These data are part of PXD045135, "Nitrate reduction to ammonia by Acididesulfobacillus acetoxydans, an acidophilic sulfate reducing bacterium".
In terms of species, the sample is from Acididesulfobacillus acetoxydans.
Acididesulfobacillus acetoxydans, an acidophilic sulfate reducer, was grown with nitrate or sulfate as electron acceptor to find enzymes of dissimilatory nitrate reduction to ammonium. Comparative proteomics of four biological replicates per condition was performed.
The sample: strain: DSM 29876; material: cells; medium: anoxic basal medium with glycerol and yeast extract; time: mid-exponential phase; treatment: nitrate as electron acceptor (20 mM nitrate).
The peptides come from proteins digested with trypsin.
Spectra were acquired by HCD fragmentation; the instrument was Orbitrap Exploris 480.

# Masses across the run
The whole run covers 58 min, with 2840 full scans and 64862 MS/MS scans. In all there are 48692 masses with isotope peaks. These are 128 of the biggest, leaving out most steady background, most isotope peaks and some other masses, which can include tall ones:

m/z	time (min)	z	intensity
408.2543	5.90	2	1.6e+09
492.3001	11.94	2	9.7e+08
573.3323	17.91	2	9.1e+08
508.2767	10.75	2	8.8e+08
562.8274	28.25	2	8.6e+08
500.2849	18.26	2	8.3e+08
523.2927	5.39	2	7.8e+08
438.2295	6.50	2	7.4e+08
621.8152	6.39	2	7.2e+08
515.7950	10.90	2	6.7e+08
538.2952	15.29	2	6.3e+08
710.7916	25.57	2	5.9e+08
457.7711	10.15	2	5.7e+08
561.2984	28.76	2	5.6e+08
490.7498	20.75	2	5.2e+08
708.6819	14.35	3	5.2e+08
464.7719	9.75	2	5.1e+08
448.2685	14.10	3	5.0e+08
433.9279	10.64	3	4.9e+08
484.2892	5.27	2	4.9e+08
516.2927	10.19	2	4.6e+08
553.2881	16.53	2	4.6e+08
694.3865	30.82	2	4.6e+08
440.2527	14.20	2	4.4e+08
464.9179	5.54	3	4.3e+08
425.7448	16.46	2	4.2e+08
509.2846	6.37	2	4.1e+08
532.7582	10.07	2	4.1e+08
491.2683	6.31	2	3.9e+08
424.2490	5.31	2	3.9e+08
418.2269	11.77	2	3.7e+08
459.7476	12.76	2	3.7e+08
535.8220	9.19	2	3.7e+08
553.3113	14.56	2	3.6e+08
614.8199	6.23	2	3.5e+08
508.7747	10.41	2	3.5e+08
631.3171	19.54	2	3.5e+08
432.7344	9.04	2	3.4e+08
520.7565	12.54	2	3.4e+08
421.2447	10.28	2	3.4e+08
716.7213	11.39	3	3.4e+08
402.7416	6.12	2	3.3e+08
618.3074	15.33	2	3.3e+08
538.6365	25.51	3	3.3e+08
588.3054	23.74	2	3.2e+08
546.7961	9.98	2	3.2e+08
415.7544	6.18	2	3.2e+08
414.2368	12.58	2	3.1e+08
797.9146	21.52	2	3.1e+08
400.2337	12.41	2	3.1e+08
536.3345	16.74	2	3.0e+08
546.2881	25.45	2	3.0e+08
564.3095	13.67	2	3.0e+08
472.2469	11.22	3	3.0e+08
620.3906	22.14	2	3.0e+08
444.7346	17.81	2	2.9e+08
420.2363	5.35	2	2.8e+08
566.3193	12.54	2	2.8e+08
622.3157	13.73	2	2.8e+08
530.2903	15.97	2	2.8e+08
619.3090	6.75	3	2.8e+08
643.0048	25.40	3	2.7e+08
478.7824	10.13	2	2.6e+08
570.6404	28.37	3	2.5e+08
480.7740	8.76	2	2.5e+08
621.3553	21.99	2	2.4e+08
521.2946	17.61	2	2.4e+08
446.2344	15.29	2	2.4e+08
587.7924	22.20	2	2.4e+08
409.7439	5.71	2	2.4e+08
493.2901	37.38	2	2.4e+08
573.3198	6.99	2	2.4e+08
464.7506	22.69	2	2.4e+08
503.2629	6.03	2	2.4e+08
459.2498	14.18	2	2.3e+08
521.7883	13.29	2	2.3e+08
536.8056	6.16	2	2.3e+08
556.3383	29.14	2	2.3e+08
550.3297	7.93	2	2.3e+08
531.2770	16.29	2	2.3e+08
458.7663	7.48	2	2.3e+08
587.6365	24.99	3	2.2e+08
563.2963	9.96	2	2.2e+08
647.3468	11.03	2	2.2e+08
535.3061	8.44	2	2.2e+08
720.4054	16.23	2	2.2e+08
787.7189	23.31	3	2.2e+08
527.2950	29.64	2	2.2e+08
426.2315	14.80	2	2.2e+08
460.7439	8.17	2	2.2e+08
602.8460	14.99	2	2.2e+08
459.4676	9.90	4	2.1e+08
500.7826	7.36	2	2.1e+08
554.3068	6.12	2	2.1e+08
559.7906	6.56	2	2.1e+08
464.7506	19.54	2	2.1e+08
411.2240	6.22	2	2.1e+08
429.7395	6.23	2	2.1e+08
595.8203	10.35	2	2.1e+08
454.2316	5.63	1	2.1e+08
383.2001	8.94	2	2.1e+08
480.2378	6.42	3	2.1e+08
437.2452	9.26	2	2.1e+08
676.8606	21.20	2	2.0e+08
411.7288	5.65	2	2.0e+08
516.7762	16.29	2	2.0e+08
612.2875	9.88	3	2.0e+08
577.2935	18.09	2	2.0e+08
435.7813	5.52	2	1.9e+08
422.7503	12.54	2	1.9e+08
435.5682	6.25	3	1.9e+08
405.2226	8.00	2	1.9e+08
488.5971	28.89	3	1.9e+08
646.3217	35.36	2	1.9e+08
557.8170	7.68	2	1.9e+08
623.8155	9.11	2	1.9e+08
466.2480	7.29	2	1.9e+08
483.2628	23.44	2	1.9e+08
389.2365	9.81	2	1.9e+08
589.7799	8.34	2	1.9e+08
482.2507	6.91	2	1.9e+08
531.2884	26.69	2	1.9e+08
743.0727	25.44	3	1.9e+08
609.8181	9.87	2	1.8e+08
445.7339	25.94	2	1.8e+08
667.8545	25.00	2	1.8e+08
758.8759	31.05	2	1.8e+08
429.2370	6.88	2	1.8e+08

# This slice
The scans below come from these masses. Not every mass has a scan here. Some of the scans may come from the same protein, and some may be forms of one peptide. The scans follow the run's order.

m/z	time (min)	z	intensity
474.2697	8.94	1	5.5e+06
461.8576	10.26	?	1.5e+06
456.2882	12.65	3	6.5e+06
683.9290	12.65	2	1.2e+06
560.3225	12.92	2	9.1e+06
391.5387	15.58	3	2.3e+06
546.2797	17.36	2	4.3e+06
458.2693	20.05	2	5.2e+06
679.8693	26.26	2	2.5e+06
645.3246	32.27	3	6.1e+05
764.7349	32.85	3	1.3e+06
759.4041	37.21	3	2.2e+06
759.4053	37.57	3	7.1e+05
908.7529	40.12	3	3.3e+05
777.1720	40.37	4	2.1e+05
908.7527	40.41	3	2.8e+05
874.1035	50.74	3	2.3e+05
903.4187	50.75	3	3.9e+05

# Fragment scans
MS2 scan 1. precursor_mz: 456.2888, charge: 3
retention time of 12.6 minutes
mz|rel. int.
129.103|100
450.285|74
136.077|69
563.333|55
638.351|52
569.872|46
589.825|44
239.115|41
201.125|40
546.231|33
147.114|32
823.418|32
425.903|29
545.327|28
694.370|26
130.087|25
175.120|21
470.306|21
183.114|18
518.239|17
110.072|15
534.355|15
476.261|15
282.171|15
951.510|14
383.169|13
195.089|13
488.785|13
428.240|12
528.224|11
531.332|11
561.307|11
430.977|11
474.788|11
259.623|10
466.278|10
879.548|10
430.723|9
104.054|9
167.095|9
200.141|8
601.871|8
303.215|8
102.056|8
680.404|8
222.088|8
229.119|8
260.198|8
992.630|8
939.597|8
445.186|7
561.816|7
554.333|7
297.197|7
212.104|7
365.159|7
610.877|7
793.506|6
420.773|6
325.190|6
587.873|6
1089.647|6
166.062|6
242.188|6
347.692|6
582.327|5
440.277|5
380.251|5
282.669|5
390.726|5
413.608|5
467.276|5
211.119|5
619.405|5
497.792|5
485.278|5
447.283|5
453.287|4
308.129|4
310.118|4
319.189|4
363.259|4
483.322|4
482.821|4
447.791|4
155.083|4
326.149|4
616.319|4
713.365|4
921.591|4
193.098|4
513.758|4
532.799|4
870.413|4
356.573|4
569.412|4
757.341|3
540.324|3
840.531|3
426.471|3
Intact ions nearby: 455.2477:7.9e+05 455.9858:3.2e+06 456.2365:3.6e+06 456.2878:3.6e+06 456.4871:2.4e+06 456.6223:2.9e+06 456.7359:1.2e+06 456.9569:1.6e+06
Explained peaks:
| m/z | ion |
|---|---|
| 129.103 | y1-H2O |
| 450.285 | prec-H2O(3+) |
| 569.872 | y10(2+) |
| 201.125 | a2 |
| 147.114 | y1 |
| 545.327 | b10-H2O(2+) |
| 130.087 | y1-NH3 |
| 470.306 | y8(2+) |
| 534.355 | y9(2+) |
| 488.785 | b9-H2O(2+) |
| 601.871 | b11-H2O(2+) |
| 102.056 | a1 |
| 229.119 | b2 |
| 260.198 | y2 |
| 939.597 | y8 |
| 554.333 | b10(2+) |
| 610.877 | b11(2+) |
| 420.773 | y7(2+) |
| 1089.647 | b10-H2O |
| 242.188 | y2-H2O |
| 380.251 | y10(3+) |
| 390.726 | b7-H2O(2+) |
| 619.405 | y11(2+) |
| 497.792 | b9(2+) |
| 363.259 | y6(2+) |
| 921.591 | y8-H2O |
| 356.573 | y9(3+) |
| 569.412 | y5 |
| 840.531 | y7 |
Peptide matches:
1) EVAKVDRPVLLK | near certain, 99%
Protein: 3-deoxy-8-phosphooctulonate synthase/3-deoxy-7-phosphoheptulonate synthase (DEACI_2591, A0A8S0WZM3)
Probable second peptide in the scan: THSGYPGGLKEMPYKR (4+, m/z 455.99): y1 175.120, b2 239.115, y2 303.215, b3 326.149, b4 383.169, y3 466.278, b5 546.231, y4 563.333, y5 694.370, y6 823.418, b9 870.413, y7 951.510

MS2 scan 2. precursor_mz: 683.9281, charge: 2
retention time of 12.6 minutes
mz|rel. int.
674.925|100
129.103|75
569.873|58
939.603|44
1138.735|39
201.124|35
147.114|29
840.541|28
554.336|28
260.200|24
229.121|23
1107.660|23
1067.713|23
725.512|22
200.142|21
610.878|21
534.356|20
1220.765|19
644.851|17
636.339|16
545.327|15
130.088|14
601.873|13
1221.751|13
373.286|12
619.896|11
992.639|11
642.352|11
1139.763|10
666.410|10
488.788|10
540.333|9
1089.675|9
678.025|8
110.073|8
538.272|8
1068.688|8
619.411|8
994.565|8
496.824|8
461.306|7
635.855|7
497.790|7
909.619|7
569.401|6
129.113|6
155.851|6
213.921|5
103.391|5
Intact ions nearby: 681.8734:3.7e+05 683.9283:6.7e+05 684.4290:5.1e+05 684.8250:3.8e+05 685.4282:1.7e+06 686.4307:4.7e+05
The same neutral mass as scan 1, in a different charge state and at about the same time. The peaks in common include scan 1's y1, y2, y5, y7, y8, y9(2+), y10(2+) and y11(2+).
Explained peaks:
| m/z | ion |
|---|---|
| 674.925 | prec-H2O(2+) |
| 129.103 | y1-H2O |
| 569.873 | y10(2+) |
| 939.603 | y8 |
| 1138.735 | y10 |
| 201.124 | a2 |
| 147.114 | y1 |
| 840.541 | y7 |
| 554.336 | b10(2+) |
| 260.200 | y2 |
| 229.121 | b2 |
| 1107.660 | b10 |
| 1067.713 | y9 |
| 725.512 | y6 |
| 200.142 | internal AK |
| 610.878 | b11(2+) |
| 534.356 | y9(2+) |
| 1220.765 | y11-NH3 |
| 545.327 | b10-H2O(2+) |
| 130.088 | y1-NH3 |
| 601.873 | b11-H2O(2+) |
| 373.286 | y3 |
| 642.352 | b6 |
| 488.788 | b9-H2O(2+) |
| 619.411 | y11(2+) |
| 994.565 | b9 |
| 461.306 | y8-H2O(2+) |
| 497.790 | b9(2+) |
| 569.401 | y5 |
Peptide matches:
1) EVAKVDRPVLLK | near certain, 99%
Protein: 3-deoxy-8-phosphooctulonate synthase/3-deoxy-7-phosphoheptulonate synthase (DEACI_2591, A0A8S0WZM3)

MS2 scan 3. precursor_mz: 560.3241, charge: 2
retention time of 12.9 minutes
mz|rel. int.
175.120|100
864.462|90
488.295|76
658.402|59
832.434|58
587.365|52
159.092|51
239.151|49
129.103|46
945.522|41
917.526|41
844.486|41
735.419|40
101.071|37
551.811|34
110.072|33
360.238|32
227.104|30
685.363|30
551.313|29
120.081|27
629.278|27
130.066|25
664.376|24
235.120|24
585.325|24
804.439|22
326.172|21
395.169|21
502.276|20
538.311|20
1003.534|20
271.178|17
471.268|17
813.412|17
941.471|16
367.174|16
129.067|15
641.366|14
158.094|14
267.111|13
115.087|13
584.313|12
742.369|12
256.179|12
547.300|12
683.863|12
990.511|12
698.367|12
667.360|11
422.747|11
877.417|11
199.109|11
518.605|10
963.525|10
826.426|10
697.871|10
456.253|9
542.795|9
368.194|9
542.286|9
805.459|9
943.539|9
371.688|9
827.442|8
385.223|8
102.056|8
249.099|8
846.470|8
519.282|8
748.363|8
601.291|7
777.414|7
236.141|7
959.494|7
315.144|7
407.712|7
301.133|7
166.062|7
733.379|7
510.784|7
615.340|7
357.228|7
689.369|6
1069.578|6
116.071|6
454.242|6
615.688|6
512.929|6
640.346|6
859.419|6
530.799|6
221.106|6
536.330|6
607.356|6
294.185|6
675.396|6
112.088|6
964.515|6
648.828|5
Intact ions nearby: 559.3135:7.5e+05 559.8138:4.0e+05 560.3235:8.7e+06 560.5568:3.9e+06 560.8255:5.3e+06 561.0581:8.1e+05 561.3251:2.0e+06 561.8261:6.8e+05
Explained peaks:
| m/z | ion |
|---|---|
| 175.120 | y1 |
| 864.462 | y8 |
| 832.434 | b8 |
| 239.151 | b2-NH3 |
| 945.522 | b9 |
| 917.526 | a9 |
| 735.419 | y7 |
| 551.811 | prec-NH3(2+) |
| 685.363 | b7 |
| 551.313 | prec-H2O(2+) |
| 120.081 | F immonium |
| 664.376 | y6 |
| 804.439 | a8 |
| 502.276 | y9-NH3(2+) |
| 1003.534 | y9-NH3 |
| 271.178 | y2-NH3 |
| 158.094 | y1-NH3 |
| 584.313 | b6 |
| 256.179 | b2 |
| 667.360 | b7-H2O |
| 456.253 | b4 |
| 368.194 | b3-NH3 |
| 385.223 | b3 |
| 102.056 | E immonium |
| 519.282 | y4-NH3 |
| 407.712 | b8-H2O(2+) |
| 510.784 | y9(2+) |
| 357.228 | a3 |
| 536.330 | y4 |
| 607.356 | y5 |
| 112.088 | R-NH3 immonium |
Peptide matches:
1) VREAGATFLR | near certain, 99%
Protein: 3-deoxy-8-phosphooctulonate synthase/3-deoxy-7-phosphoheptulonate synthase (DEACI_2591, A0A8S0WZM3)
Probable second peptide in the scan: GAEHPHLAQKPEVWAVQGKR (4+, m/z 560.31): b2 129.067, y3 360.238, b4 395.169, y4 488.295, y5 587.365, b6 629.278, y6 658.402, b7 742.369, y7 844.486

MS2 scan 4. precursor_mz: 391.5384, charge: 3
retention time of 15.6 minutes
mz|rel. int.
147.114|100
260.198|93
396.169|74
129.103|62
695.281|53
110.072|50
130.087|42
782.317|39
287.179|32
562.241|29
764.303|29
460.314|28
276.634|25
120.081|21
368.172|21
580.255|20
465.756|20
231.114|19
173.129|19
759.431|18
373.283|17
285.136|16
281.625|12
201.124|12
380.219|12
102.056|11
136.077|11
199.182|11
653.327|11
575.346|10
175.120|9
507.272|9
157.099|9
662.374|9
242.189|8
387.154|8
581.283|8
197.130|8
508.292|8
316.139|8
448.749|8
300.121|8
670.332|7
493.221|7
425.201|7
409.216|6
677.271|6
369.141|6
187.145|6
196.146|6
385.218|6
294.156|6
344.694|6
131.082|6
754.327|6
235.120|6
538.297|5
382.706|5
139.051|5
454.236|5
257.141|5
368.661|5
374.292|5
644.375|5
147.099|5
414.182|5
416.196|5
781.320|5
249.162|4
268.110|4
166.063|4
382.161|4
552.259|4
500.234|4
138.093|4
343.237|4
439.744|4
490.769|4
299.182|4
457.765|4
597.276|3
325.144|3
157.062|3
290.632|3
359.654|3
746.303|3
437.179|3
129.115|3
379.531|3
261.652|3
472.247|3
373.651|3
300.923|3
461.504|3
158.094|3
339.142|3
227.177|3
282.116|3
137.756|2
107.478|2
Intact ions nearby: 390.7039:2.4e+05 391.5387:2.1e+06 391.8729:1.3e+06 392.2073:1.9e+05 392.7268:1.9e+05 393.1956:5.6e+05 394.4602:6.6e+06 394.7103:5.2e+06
Explained peaks:
| m/z | ion |
|---|---|
| 147.114 | y1 |
| 260.198 | y2 |
| 396.169 | b3-H2O |
| 129.103 | y1-H2O |
| 695.281 | b6-H2O |
| 110.072 | H immonium |
| 130.087 | y1-NH3 |
| 782.317 | b7-H2O |
| 460.314 | y4 |
| 120.081 | F immonium |
| 580.255 | b5-H2O |
| 173.129 | internal SI-CO |
| 759.431 | y7 |
| 373.283 | y3 |
| 285.136 | internal FH |
| 201.124 | internal SI |
| 380.219 | y7(2+) |
| 102.056 | a1 |
| 199.182 | internal II-CO |
| 575.346 | y5 |
| 662.374 | y6 |
| 242.189 | y2-H2O |
| 387.154 | internal PSDS |
| 448.749 | y8(2+) |
| 300.121 | internal PSD |
| 493.221 | b4-H2O |
| 187.145 | y3(2+) |
| 235.120 | internal HP |
| 257.141 | internal FH-CO |
| 414.182 | b3 |
| 439.744 | y8-H2O(2+) |
| 290.632 | b5-H2O(2+) |
| 437.179 | internal HPSD |
| 227.177 | internal II |
Peptide matches:
1) EFHPSDSIIK | near certain, 99%
Protein: 3-deoxy-8-phosphooctulonate synthase/3-deoxy-7-phosphoheptulonate synthase (DEACI_2591, A0A8S0WZM3)

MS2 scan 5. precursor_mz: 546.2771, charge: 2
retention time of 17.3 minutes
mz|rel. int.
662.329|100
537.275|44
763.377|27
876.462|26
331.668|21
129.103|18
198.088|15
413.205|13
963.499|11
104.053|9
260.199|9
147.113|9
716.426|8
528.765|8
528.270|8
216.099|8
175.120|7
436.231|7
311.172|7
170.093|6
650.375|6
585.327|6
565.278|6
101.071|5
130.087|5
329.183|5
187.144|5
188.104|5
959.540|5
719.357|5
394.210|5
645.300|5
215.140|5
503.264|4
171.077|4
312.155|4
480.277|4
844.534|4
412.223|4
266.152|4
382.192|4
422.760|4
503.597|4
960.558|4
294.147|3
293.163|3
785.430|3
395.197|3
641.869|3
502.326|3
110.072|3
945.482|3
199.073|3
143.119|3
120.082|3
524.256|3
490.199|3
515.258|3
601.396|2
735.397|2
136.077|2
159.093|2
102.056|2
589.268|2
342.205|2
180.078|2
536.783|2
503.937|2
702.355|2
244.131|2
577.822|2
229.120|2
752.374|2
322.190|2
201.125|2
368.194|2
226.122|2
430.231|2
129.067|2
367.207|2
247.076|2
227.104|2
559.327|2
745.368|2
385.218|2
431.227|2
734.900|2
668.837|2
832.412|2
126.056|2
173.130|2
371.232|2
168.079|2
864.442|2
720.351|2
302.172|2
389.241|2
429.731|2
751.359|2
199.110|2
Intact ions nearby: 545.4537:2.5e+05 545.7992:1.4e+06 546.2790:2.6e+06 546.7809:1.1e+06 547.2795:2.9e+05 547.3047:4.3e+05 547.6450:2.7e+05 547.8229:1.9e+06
Explained peaks:
| m/z | ion |
|---|---|
| 662.329 | y5 |
| 537.275 | prec-H2O(2+) |
| 763.377 | y6 |
| 876.462 | y7 |
| 331.668 | y5(2+) |
| 198.088 | b2-H2O |
| 413.205 | b4-NH3 |
| 963.499 | y8 |
| 216.099 | b2 |
| 175.120 | y1 |
| 436.231 | y3 |
| 311.172 | b3-H2O |
| 565.278 | y4 |
| 101.071 | a1 |
| 329.183 | b3 |
| 187.144 | internal LT-CO |
| 188.104 | a2 |
| 645.300 | y5-NH3 |
| 215.140 | internal LT |
| 312.155 | b3-NH3 |
| 412.223 | b4-H2O |
| 382.192 | y6(2+) |
| 945.482 | y8-H2O |
| 199.073 | b2-NH3 |
| 120.082 | F immonium |
| 102.056 | E immonium |
| 322.190 | y2 |
| 201.125 | internal SL |
| 430.231 | b4 |
| 227.104 | internal PE |
| 745.368 | y6-H2O |
| 173.130 | internal SL-CO |
| 302.172 | internal SLT |
| 429.731 | y7-H2O(2+) |
| 199.110 | internal TP |
Peptide matches:
1) QSLTPENFR | very likely, 90%
Protein: 3-deoxy-8-phosphooctulonate synthase/3-deoxy-7-phosphoheptulonate synthase (DEACI_2591, A0A8S0WZM3)
Probable second peptide in the scan: MDKDVLELK (2+, m/z 545.80): y1 147.113, b2 247.076, y2 260.199, y3 389.241, b4 490.199, y4 502.326, b5 589.268, y5 601.396, b6 702.355, y6 716.426, y8 959.540

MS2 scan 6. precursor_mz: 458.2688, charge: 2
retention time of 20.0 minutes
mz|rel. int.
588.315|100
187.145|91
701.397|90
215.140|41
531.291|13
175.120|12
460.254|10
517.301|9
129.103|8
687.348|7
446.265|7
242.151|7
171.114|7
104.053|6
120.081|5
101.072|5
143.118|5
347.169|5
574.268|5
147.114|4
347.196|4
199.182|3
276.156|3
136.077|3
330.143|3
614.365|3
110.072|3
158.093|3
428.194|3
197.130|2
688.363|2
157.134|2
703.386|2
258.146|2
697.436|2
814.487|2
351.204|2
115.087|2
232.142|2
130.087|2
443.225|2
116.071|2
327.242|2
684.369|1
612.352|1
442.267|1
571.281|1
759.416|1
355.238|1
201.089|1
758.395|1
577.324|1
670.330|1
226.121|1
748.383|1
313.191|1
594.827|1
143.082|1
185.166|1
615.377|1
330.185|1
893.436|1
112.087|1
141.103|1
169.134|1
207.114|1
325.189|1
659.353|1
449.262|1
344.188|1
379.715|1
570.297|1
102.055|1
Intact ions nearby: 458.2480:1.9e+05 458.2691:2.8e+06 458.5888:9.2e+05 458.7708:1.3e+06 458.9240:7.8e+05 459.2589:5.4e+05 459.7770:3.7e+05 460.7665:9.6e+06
Explained peaks:
| m/z | ion |
|---|---|
| 588.315 | y6 |
| 187.145 | a2 |
| 701.397 | y7 |
| 215.140 | b2 |
| 531.291 | y5 |
| 175.120 | y1 |
| 460.254 | y4 |
| 242.151 | internal IGA |
| 171.114 | internal IG |
| 143.118 | internal IG-CO |
| 347.169 | y3 |
| 330.143 | y3-NH3 |
| 158.093 | y1-NH3 |
| 197.130 | b2-H2O |
| 814.487 | y8 |
| 351.204 | y7(2+) |
| 443.225 | y4-NH3 |
| 684.369 | y7-NH3 |
| 571.281 | y6-NH3 |
| 355.238 | internal LIGA |
| 112.087 | R-NH3 immonium |
| 449.262 | prec-H2O(2+) |
| 570.297 | y6-H2O |
Peptide matches:
1) TLIGAIGDR | near certain, 99%
Protein: 3-deoxy-8-phosphooctulonate synthase/3-deoxy-7-phosphoheptulonate synthase (DEACI_2591, A0A8S0WZM3)
Probable second peptide in the scan: MNKAELVAAVAEK (3+, m/z 458.59): y1 147.114, y2 276.156, y3 347.196, y4 446.265, y5 517.301, b5 574.268

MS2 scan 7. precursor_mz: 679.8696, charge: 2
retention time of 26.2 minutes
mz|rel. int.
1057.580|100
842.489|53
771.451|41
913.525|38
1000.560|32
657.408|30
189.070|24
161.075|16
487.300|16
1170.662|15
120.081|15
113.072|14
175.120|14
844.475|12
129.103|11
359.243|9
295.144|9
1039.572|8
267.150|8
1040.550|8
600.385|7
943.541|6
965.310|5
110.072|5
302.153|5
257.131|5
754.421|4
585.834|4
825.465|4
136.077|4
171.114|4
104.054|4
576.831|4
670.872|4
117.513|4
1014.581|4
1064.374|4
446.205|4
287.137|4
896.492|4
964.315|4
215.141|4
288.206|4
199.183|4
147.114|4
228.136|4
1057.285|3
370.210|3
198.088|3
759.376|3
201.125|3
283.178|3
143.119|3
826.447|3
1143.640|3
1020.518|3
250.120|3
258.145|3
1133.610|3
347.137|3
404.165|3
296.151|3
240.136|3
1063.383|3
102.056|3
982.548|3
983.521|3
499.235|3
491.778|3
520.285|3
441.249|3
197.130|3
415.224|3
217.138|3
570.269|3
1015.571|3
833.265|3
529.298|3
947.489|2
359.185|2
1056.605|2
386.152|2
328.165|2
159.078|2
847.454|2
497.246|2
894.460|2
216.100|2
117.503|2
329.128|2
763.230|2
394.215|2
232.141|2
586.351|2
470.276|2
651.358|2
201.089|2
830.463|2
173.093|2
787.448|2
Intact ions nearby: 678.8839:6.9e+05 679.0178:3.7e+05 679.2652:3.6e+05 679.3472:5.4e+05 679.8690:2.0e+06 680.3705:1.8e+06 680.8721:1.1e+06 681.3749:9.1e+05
Explained peaks:
| m/z | ion |
|---|---|
| 1057.580 | y11 |
| 842.489 | y8 |
| 771.451 | y7 |
| 913.525 | y9 |
| 1000.560 | y10 |
| 657.408 | y6 |
| 189.070 | b2 |
| 161.075 | a2 |
| 487.300 | y4 |
| 1170.662 | y12 |
| 175.120 | y1 |
| 359.243 | y3 |
| 1039.572 | y11-H2O |
| 1040.550 | y11-NH3 |
| 600.385 | y5 |
| 302.153 | b3 |
| 754.421 | y7-NH3 |
| 585.834 | y12(2+) |
| 825.465 | y8-NH3 |
| 171.114 | internal IG |
| 104.054 | M immonium |
| 576.831 | y12-H2O(2+) |
| 446.205 | b5 |
| 287.137 | internal GSAA |
| 896.492 | y9-NH3 |
| 288.206 | y2 |
| 370.210 | internal GLQA |
| 198.088 | internal GSA-H2O |
| 143.119 | internal IG-CO |
| 258.145 | internal IGS |
| 240.136 | internal IGS-H2O |
| 982.548 | y10-H2O |
| 983.521 | y10-NH3 |
| 499.235 | b6-H2O |
| 491.778 | y10-H2O(2+) |
| 520.285 | y11-H2O(2+) |
| 570.269 | b7-H2O |
| 529.298 | y11(2+) |
| 159.078 | internal SA |
| 216.100 | internal GSA |
| 470.276 | y4-NH3 |
| 651.358 | y13(2+) |
Peptide matches:
1) GMIGSAANGLQALR | near certain, 99%
Protein: 5-methylthioadenosine/S-adenosylhomocysteine deaminase (mtaD, A0A8S0W4Z5)

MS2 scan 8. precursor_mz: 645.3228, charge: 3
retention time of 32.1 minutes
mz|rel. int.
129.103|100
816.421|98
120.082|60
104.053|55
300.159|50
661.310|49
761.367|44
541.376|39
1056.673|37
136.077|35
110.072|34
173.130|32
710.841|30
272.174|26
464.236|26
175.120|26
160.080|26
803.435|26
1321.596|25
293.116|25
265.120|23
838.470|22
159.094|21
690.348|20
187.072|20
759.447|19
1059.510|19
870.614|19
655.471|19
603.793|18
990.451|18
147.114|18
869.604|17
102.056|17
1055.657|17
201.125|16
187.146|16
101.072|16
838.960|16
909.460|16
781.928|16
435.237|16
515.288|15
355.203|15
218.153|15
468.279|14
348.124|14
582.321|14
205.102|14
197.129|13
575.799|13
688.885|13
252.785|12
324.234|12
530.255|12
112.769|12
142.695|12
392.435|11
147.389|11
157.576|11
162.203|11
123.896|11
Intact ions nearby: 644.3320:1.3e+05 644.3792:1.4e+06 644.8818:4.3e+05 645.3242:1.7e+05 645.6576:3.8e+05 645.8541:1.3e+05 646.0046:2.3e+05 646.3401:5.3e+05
Explained peaks:
| m/z | ion |
|---|---|
| 816.421 | y6 |
| 120.082 | F immonium |
| 300.159 | b3 |
| 661.310 | y10(2+) |
| 761.367 | y12(2+) |
| 136.077 | Y immonium |
| 110.072 | H immonium |
| 710.841 | y11(2+) |
| 272.174 | y2 |
| 464.236 | y7-NH3(2+) |
| 175.120 | y1 |
| 1321.596 | y10 |
| 187.072 | b2 |
| 1059.510 | y8 |
| 603.793 | y9(2+) |
| 101.072 | Q immonium |
| 435.237 | y3 |
| 530.255 | y8(2+) |
Peptide matches:
1) ADLITVDFDQPHFYPR | near certain, 99%
Protein: 5-methylthioadenosine/S-adenosylhomocysteine deaminase (mtaD, A0A8S0W4Z5)

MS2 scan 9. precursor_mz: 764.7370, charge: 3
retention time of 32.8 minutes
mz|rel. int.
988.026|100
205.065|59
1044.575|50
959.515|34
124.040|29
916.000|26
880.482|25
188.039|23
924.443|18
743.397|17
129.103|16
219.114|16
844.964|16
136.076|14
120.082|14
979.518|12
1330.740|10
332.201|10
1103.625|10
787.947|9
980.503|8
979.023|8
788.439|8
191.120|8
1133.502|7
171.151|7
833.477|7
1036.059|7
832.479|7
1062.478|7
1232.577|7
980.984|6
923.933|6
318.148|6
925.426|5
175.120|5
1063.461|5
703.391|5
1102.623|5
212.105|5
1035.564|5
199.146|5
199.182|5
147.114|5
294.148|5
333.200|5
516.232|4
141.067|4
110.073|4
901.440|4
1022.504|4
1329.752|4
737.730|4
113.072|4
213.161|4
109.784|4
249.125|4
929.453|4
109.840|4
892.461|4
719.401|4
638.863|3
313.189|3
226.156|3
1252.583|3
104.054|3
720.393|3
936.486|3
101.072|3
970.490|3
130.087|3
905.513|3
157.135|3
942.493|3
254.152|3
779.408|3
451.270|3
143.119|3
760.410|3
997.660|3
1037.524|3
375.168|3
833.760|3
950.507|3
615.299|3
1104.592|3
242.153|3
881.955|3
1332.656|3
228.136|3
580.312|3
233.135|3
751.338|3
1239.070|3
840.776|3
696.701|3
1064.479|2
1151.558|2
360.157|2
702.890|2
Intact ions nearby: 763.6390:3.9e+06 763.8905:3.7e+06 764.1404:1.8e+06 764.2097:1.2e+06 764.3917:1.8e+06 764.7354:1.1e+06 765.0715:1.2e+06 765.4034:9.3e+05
Explained peaks:
| m/z | ion |
|---|---|
| 988.026 | y18(2+) |
| 205.065 | b2 |
| 1044.575 | y19(2+) |
| 959.515 | y17(2+) |
| 916.000 | y16(2+) |
| 880.482 | y15(2+) |
| 844.964 | y14(2+) |
| 136.076 | Y immonium |
| 979.518 | y18-NH3(2+) |
| 787.947 | y13(2+) |
| 979.023 | y18-H2O(2+) |
| 1036.059 | y19-NH3(2+) |
| 318.148 | b3 |
| 175.120 | y1 |
| 1035.564 | y19-H2O(2+) |
| 141.067 | b2-CH4SO |
| 638.863 | y10(2+) |
| 104.054 | M immonium |
| 936.486 | y7 |
| 101.072 | Q immonium |
| 254.152 | b3-CH4SO |
| 451.270 | y3 |
| 375.168 | b4 |
| 950.507 | y17-H2O(2+) |
| 242.153 | internal LQ |
| 228.136 | internal NI |
| 580.312 | y4 |
| 702.890 | y11(2+) |
Peptide matches:
1) GM[Oxidation]IGSAANGLQALRENIELYR | near certain, 99%
Protein: 5-methylthioadenosine/S-adenosylhomocysteine deaminase (mtaD, A0A8S0W4Z5)
Probable second peptide in the scan: VVGGINGVITQLTEK (2+, m/z 764.45): y1 147.114, b2 199.146, b4 313.189, y6 719.401, y7 832.479, y10 1102.623, y13 1329.752

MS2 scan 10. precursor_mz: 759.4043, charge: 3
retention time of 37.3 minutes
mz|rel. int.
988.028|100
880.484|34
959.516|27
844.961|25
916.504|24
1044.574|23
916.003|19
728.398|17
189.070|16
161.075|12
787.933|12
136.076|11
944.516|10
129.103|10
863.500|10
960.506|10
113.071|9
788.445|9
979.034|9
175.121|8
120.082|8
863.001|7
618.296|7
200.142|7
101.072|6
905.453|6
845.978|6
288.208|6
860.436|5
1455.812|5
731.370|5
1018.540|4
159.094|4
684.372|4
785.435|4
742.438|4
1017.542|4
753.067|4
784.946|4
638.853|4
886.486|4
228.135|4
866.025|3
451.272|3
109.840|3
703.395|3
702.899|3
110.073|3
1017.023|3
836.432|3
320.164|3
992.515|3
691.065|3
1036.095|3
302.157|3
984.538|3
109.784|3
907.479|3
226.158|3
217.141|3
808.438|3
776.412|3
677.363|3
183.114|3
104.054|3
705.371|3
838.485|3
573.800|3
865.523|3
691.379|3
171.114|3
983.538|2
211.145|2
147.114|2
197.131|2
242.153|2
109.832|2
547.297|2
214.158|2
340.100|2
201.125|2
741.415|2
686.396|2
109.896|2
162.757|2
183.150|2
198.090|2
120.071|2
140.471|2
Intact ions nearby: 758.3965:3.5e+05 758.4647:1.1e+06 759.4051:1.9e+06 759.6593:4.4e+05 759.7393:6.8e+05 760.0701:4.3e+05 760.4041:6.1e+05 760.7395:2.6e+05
Relative to scan 9, the neutral mass is about 16.00 Da lighter. Recurring here: that scan's y11(2+), y13(2+), y14(2+), y15(2+), y16(2+), y17(2+), y18(2+) and y19(2+). Shifted by that mass: scan 9's b2 to 189.070, b3 to 302.157.
Explained peaks:
| m/z | ion |
|---|---|
| 988.028 | y18(2+) |
| 880.484 | y15(2+) |
| 959.516 | y17(2+) |
| 844.961 | y14(2+) |
| 916.504 | y16(2+) 13C |
| 1044.574 | y19(2+) |
| 916.003 | y16(2+) |
| 189.070 | b2 |
| 161.075 | a2 |
| 787.933 | y13(2+) |
| 136.076 | Y immonium |
| 979.034 | y18-H2O(2+) |
| 175.121 | y1 |
| 200.142 | internal NI-CO |
| 101.072 | Q immonium |
| 638.853 | y10(2+) |
| 228.135 | internal NI |
| 451.272 | y3 |
| 703.395 | y11(2+) 13C |
| 702.899 | y11(2+) |
| 302.157 | b3 |
| 907.479 | y16-NH3(2+) |
| 104.054 | M immonium |
| 171.114 | internal IG |
| 242.153 | internal LQ |
| 214.158 | internal LQ-CO |
Peptide matches:
1) GMIGSAANGLQALRENIELYR | near certain, 99%
Protein: 5-methylthioadenosine/S-adenosylhomocysteine deaminase (mtaD, A0A8S0W4Z5)

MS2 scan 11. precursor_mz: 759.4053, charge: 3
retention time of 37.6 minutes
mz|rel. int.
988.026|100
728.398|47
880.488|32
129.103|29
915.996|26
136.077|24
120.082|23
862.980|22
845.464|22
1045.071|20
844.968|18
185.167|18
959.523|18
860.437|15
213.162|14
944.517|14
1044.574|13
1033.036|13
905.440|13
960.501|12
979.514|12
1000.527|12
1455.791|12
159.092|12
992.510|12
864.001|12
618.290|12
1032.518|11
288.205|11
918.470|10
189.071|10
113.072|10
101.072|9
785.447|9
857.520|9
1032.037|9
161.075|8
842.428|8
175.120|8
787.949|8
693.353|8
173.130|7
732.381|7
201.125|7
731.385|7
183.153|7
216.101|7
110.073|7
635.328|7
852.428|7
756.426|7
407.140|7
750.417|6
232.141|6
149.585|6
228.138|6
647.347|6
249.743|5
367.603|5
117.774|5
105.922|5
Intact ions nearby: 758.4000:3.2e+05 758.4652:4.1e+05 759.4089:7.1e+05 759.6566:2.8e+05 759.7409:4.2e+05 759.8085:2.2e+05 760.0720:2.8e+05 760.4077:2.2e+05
Same precursor as scan 10 and at about the same time. The peaks in common include that scan's y1, y13(2+), y14(2+), y15(2+), y16(2+), y17(2+), y18(2+) and y19(2+).
Explained peaks:
| m/z | ion |
|---|---|
| 988.026 | y18(2+) |
| 880.488 | y15(2+) |
| 915.996 | y16(2+) |
| 136.077 | Y immonium |
| 845.464 | y14(2+) 13C |
| 1045.071 | y19(2+) 13C |
| 844.968 | y14(2+) |
| 959.523 | y17(2+) |
| 1044.574 | y19(2+) |
| 979.514 | y18-NH3(2+) |
| 918.470 | y7-H2O |
| 189.071 | b2 |
| 101.072 | Q immonium |
| 161.075 | a2 |
| 175.120 | y1 |
| 787.949 | y13(2+) |
| 216.101 | internal GSA |
| 750.417 | y12-H2O(2+) |
Peptide matches:
1) GMIGSAANGLQALRENIELYR | very likely, 90%
Protein: 5-methylthioadenosine/S-adenosylhomocysteine deaminase (mtaD, A0A8S0W4Z5)

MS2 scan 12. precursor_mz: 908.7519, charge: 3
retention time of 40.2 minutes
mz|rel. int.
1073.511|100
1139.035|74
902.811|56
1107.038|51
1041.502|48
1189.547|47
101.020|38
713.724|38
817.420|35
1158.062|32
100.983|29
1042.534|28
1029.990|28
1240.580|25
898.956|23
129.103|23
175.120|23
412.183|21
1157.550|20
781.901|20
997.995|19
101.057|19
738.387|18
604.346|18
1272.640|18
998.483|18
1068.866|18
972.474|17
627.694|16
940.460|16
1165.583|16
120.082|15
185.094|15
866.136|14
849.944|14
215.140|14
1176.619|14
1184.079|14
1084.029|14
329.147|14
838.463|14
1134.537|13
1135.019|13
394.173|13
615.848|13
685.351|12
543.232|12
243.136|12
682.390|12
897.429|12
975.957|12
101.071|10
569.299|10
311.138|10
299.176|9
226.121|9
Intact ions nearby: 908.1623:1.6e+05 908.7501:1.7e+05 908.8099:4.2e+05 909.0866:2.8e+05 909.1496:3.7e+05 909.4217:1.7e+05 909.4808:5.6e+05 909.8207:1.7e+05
Explained peaks:
| m/z | ion |
|---|---|
| 1073.511 | y20(2+) |
| 1139.035 | y21(2+) |
| 1041.502 | y20-CH4SO(2+) |
| 1189.547 | y22(2+) |
| 817.420 | y16(2+) |
| 1029.990 | y19(2+) |
| 898.956 | y17(2+) |
| 175.120 | y1 |
| 1157.550 | y22-CH4SO(2+) |
| 781.901 | y15(2+) |
| 997.995 | y19-CH4SO(2+) |
| 738.387 | y14(2+) |
| 604.346 | y6 |
| 972.474 | y18(2+) |
| 329.147 | b4-H2O |
Peptide matches:
1) SGTTTMSDM[Oxidation]YASMDRVAEAVLSAGTR | very likely, 90%
Protein: 5-methylthioadenosine/S-adenosylhomocysteine deaminase (mtaD, A0A8S0W4Z5)

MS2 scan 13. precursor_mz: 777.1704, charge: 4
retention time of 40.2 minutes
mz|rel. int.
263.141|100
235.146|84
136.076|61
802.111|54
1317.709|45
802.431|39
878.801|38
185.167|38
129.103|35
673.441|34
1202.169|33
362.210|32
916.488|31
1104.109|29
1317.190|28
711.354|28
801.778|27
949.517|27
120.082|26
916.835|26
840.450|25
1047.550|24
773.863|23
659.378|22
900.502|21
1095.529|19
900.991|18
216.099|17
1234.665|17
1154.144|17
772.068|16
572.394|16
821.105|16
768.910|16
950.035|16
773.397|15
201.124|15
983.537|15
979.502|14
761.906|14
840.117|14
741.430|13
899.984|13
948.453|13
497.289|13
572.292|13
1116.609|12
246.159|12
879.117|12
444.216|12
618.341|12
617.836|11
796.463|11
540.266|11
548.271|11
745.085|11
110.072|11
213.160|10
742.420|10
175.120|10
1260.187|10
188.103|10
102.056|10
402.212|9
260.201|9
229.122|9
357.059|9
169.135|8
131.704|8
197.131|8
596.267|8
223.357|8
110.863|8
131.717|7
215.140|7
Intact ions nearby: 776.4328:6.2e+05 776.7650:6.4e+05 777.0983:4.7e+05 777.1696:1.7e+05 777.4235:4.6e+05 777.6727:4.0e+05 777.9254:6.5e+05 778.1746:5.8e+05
Explained peaks:
| m/z | ion |
|---|---|
| 711.354 | y7 |
| 216.099 | b2 |
| 1234.665 | y12 |
| 1116.609 | y21(2+) |
| 444.216 | b4 |
| 618.341 | y12(2+) 13C |
| 617.836 | y12(2+) |
| 540.266 | b5-NH3 |
| 110.072 | H immonium |
| 175.120 | y1 |
| 188.103 | a2 |
| 102.056 | E immonium |
Peptide matches:
1) NTLDLSMVPALHELSHLPVIVDPSHGTGR | toss-up, 60%
Protein: 3-deoxy-8-phosphooctulonate synthase/3-deoxy-7-phosphoheptulonate synthase (DEACI_2591, A0A8S0WZM3), if the peptide is right

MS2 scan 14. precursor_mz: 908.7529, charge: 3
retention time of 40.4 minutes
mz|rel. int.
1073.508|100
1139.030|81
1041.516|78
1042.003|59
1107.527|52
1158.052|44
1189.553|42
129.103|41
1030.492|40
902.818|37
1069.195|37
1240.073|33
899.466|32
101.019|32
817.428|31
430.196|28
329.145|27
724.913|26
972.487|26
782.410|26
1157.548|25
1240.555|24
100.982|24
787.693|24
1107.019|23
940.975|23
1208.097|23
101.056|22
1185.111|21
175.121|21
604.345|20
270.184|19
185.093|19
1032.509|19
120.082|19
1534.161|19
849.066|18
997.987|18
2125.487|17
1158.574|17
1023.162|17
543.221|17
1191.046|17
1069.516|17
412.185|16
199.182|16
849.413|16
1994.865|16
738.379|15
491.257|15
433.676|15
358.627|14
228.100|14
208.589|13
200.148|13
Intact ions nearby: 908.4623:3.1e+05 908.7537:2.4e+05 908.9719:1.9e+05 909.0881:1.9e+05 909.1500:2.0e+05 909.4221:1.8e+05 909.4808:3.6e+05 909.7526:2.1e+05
Same precursor as scan 12 and at about the same time. Recurring here: that scan's y1, y6, y16(2+), y18(2+), y20(2+), y21(2+) and y22(2+).
Explained peaks:
| m/z | ion |
|---|---|
| 1073.508 | y20(2+) |
| 1139.030 | y21(2+) |
| 1158.052 | y22-CH4SO(2+) 13C |
| 1189.553 | y22(2+) |
| 1240.073 | y23(2+) |
| 817.428 | y16(2+) |
| 430.196 | b5-H2O |
| 329.145 | b4-H2O |
| 972.487 | y18(2+) |
| 1157.548 | y22-CH4SO(2+) |
| 175.121 | y1 |
| 604.345 | y6 |
| 491.257 | y5 |
| 228.100 | b3-H2O |
Peptide matches:
1) SGTTTMSDM[Oxidation]YASMDRVAEAVLSAGTR | very likely, 85%
Protein: 5-methylthioadenosine/S-adenosylhomocysteine deaminase (mtaD, A0A8S0W4Z5)

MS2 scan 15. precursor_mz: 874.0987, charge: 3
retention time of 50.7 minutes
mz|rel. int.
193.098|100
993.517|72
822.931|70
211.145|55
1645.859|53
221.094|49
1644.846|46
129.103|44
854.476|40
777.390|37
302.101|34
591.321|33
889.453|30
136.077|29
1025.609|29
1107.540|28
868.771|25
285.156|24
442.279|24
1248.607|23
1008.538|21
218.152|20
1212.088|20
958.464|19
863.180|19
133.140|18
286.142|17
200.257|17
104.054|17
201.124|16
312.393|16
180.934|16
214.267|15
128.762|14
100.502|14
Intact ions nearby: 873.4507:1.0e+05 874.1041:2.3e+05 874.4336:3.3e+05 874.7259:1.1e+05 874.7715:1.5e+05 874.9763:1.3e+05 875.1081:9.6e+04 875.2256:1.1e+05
Explained peaks:
| m/z | ion |
|---|---|
| 193.098 | a2 |
| 993.517 | y16(2+) |
| 822.931 | y13(2+) |
| 211.145 | internal LP |
| 1645.859 | y13 13C |
| 221.094 | b2 |
| 1644.846 | y13 |
| 129.103 | y1-H2O |
| 777.390 | y6 |
| 302.101 | internal ADD |
| 591.321 | y5 |
| 136.077 | Y immonium |
| 1248.607 | y10 |
| 218.152 | y2 |
| 104.054 | M immonium |
| 201.124 | y2-NH3 |
Peptide matches:
1) GYADDLPLMPWLEDKVWPFEAK | very likely, 90%
Protein: 5-methylthioadenosine/S-adenosylhomocysteine deaminase (mtaD, A0A8S0W4Z5)

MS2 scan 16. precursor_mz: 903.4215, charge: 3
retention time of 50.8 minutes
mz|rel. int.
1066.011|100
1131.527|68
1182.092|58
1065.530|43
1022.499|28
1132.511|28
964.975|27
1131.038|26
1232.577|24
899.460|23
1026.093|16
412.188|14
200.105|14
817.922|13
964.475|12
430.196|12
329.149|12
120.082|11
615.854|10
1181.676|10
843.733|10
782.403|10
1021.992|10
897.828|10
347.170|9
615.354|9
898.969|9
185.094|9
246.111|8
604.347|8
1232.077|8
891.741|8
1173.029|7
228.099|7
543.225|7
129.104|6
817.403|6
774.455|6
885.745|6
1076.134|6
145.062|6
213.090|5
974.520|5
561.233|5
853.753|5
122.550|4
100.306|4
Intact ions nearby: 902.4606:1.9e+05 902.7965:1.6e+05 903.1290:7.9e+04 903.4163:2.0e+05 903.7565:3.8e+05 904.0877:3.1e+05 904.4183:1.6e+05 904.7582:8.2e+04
Against scan 12, the neutral mass is about 15.99 Da lighter. The peaks in common include that scan's y6 and y17(2+). Moved by the same mass, divided by the ion's charge: scan 12's y18(2+) to 964.475, y19(2+) to 1021.992, y20(2+) to 1065.530, y21(2+) to 1131.038.
Explained peaks:
| m/z | ion |
|---|---|
| 1065.530 | y20(2+) |
| 964.975 | y18(2+) 13C |
| 1131.038 | y21(2+) |
| 964.475 | y18(2+) |
| 430.196 | b5-H2O |
| 329.149 | b4-H2O |
| 615.854 | y12(2+) 13C |
| 1021.992 | y19(2+) |
| 615.354 | y12(2+) |
| 898.969 | y17(2+) |
| 246.111 | b3 |
| 604.347 | y6 |
| 1232.077 | y23(2+) |
| 1173.029 | y22-NH3(2+) |
| 228.099 | b3-H2O |
| 774.455 | y8 |
| 145.062 | b2 |
| 974.520 | y10 |
| 561.233 | b6-H2O |
Peptide matches:
1) SGTTTMSDMYASMDRVAEAVLSAGTR | very likely, 90%
Protein: 5-methylthioadenosine/S-adenosylhomocysteine deaminase (mtaD, A0A8S0W4Z5)

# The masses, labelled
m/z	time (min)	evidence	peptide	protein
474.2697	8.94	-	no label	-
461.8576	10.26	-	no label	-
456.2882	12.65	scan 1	EVAKVDRPVLLK	3-deoxy-8-phosphooctulonate synthase/3-deoxy-7-phosphoheptulonate synthase (A0A8S0WZM3)
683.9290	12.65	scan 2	EVAKVDRPVLLK	3-deoxy-8-phosphooctulonate synthase/3-deoxy-7-phosphoheptulonate synthase (A0A8S0WZM3)
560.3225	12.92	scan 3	VREAGATFLR	3-deoxy-8-phosphooctulonate synthase/3-deoxy-7-phosphoheptulonate synthase (A0A8S0WZM3)
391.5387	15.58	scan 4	EFHPSDSIIK	3-deoxy-8-phosphooctulonate synthase/3-deoxy-7-phosphoheptulonate synthase (A0A8S0WZM3)
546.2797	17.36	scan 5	QSLTPENFR	3-deoxy-8-phosphooctulonate synthase/3-deoxy-7-phosphoheptulonate synthase (A0A8S0WZM3)
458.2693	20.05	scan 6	TLIGAIGDR	3-deoxy-8-phosphooctulonate synthase/3-deoxy-7-phosphoheptulonate synthase (A0A8S0WZM3)
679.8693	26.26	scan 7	GMIGSAANGLQALR	mtaD
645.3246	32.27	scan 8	ADLITVDFDQPHFYPR	mtaD
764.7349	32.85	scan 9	GM[Oxidation]IGSAANGLQALRENIELYR	mtaD
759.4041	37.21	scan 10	GMIGSAANGLQALRENIELYR	mtaD
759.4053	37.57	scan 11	GMIGSAANGLQALRENIELYR	mtaD
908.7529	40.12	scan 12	SGTTTMSDM[Oxidation]YASMDRVAEAVLSAGTR	mtaD
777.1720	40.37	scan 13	NTLDLSMVPALHELSHLPVIVDPSHGTGR (uncertain)	3-deoxy-8-phosphooctulonate synthase/3-deoxy-7-phosphoheptulonate synthase (A0A8S0WZM3), if the peptide is right
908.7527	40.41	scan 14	SGTTTMSDM[Oxidation]YASMDRVAEAVLSAGTR	mtaD
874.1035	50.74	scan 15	GYADDLPLMPWLEDKVWPFEAK	mtaD
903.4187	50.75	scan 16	SGTTTMSDMYASMDRVAEAVLSAGTR	mtaD

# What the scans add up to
- Scans 1, 2, 3, 4, 5 and 6: 5 peptides of 3-deoxy-8-phosphooctulonate synthase/3-deoxy-7-phosphoheptulonate synthase (DEACI_2591, A0A8S0WZM3). These scans cover residues 37-45, 75-84, 117-126, 196-207 and 312-320 of its 342 residues. Scan 13 may belong here too.
- Scans 7, 8, 9, 10, 11, 12, 14, 15 and 16: 5 peptides of 5-methylthioadenosine/S-adenosylhomocysteine deaminase (mtaD, A0A8S0W4Z5). These scans cover residues 76-97, 117-142, 148-168 and 361-376 of its 432 residues.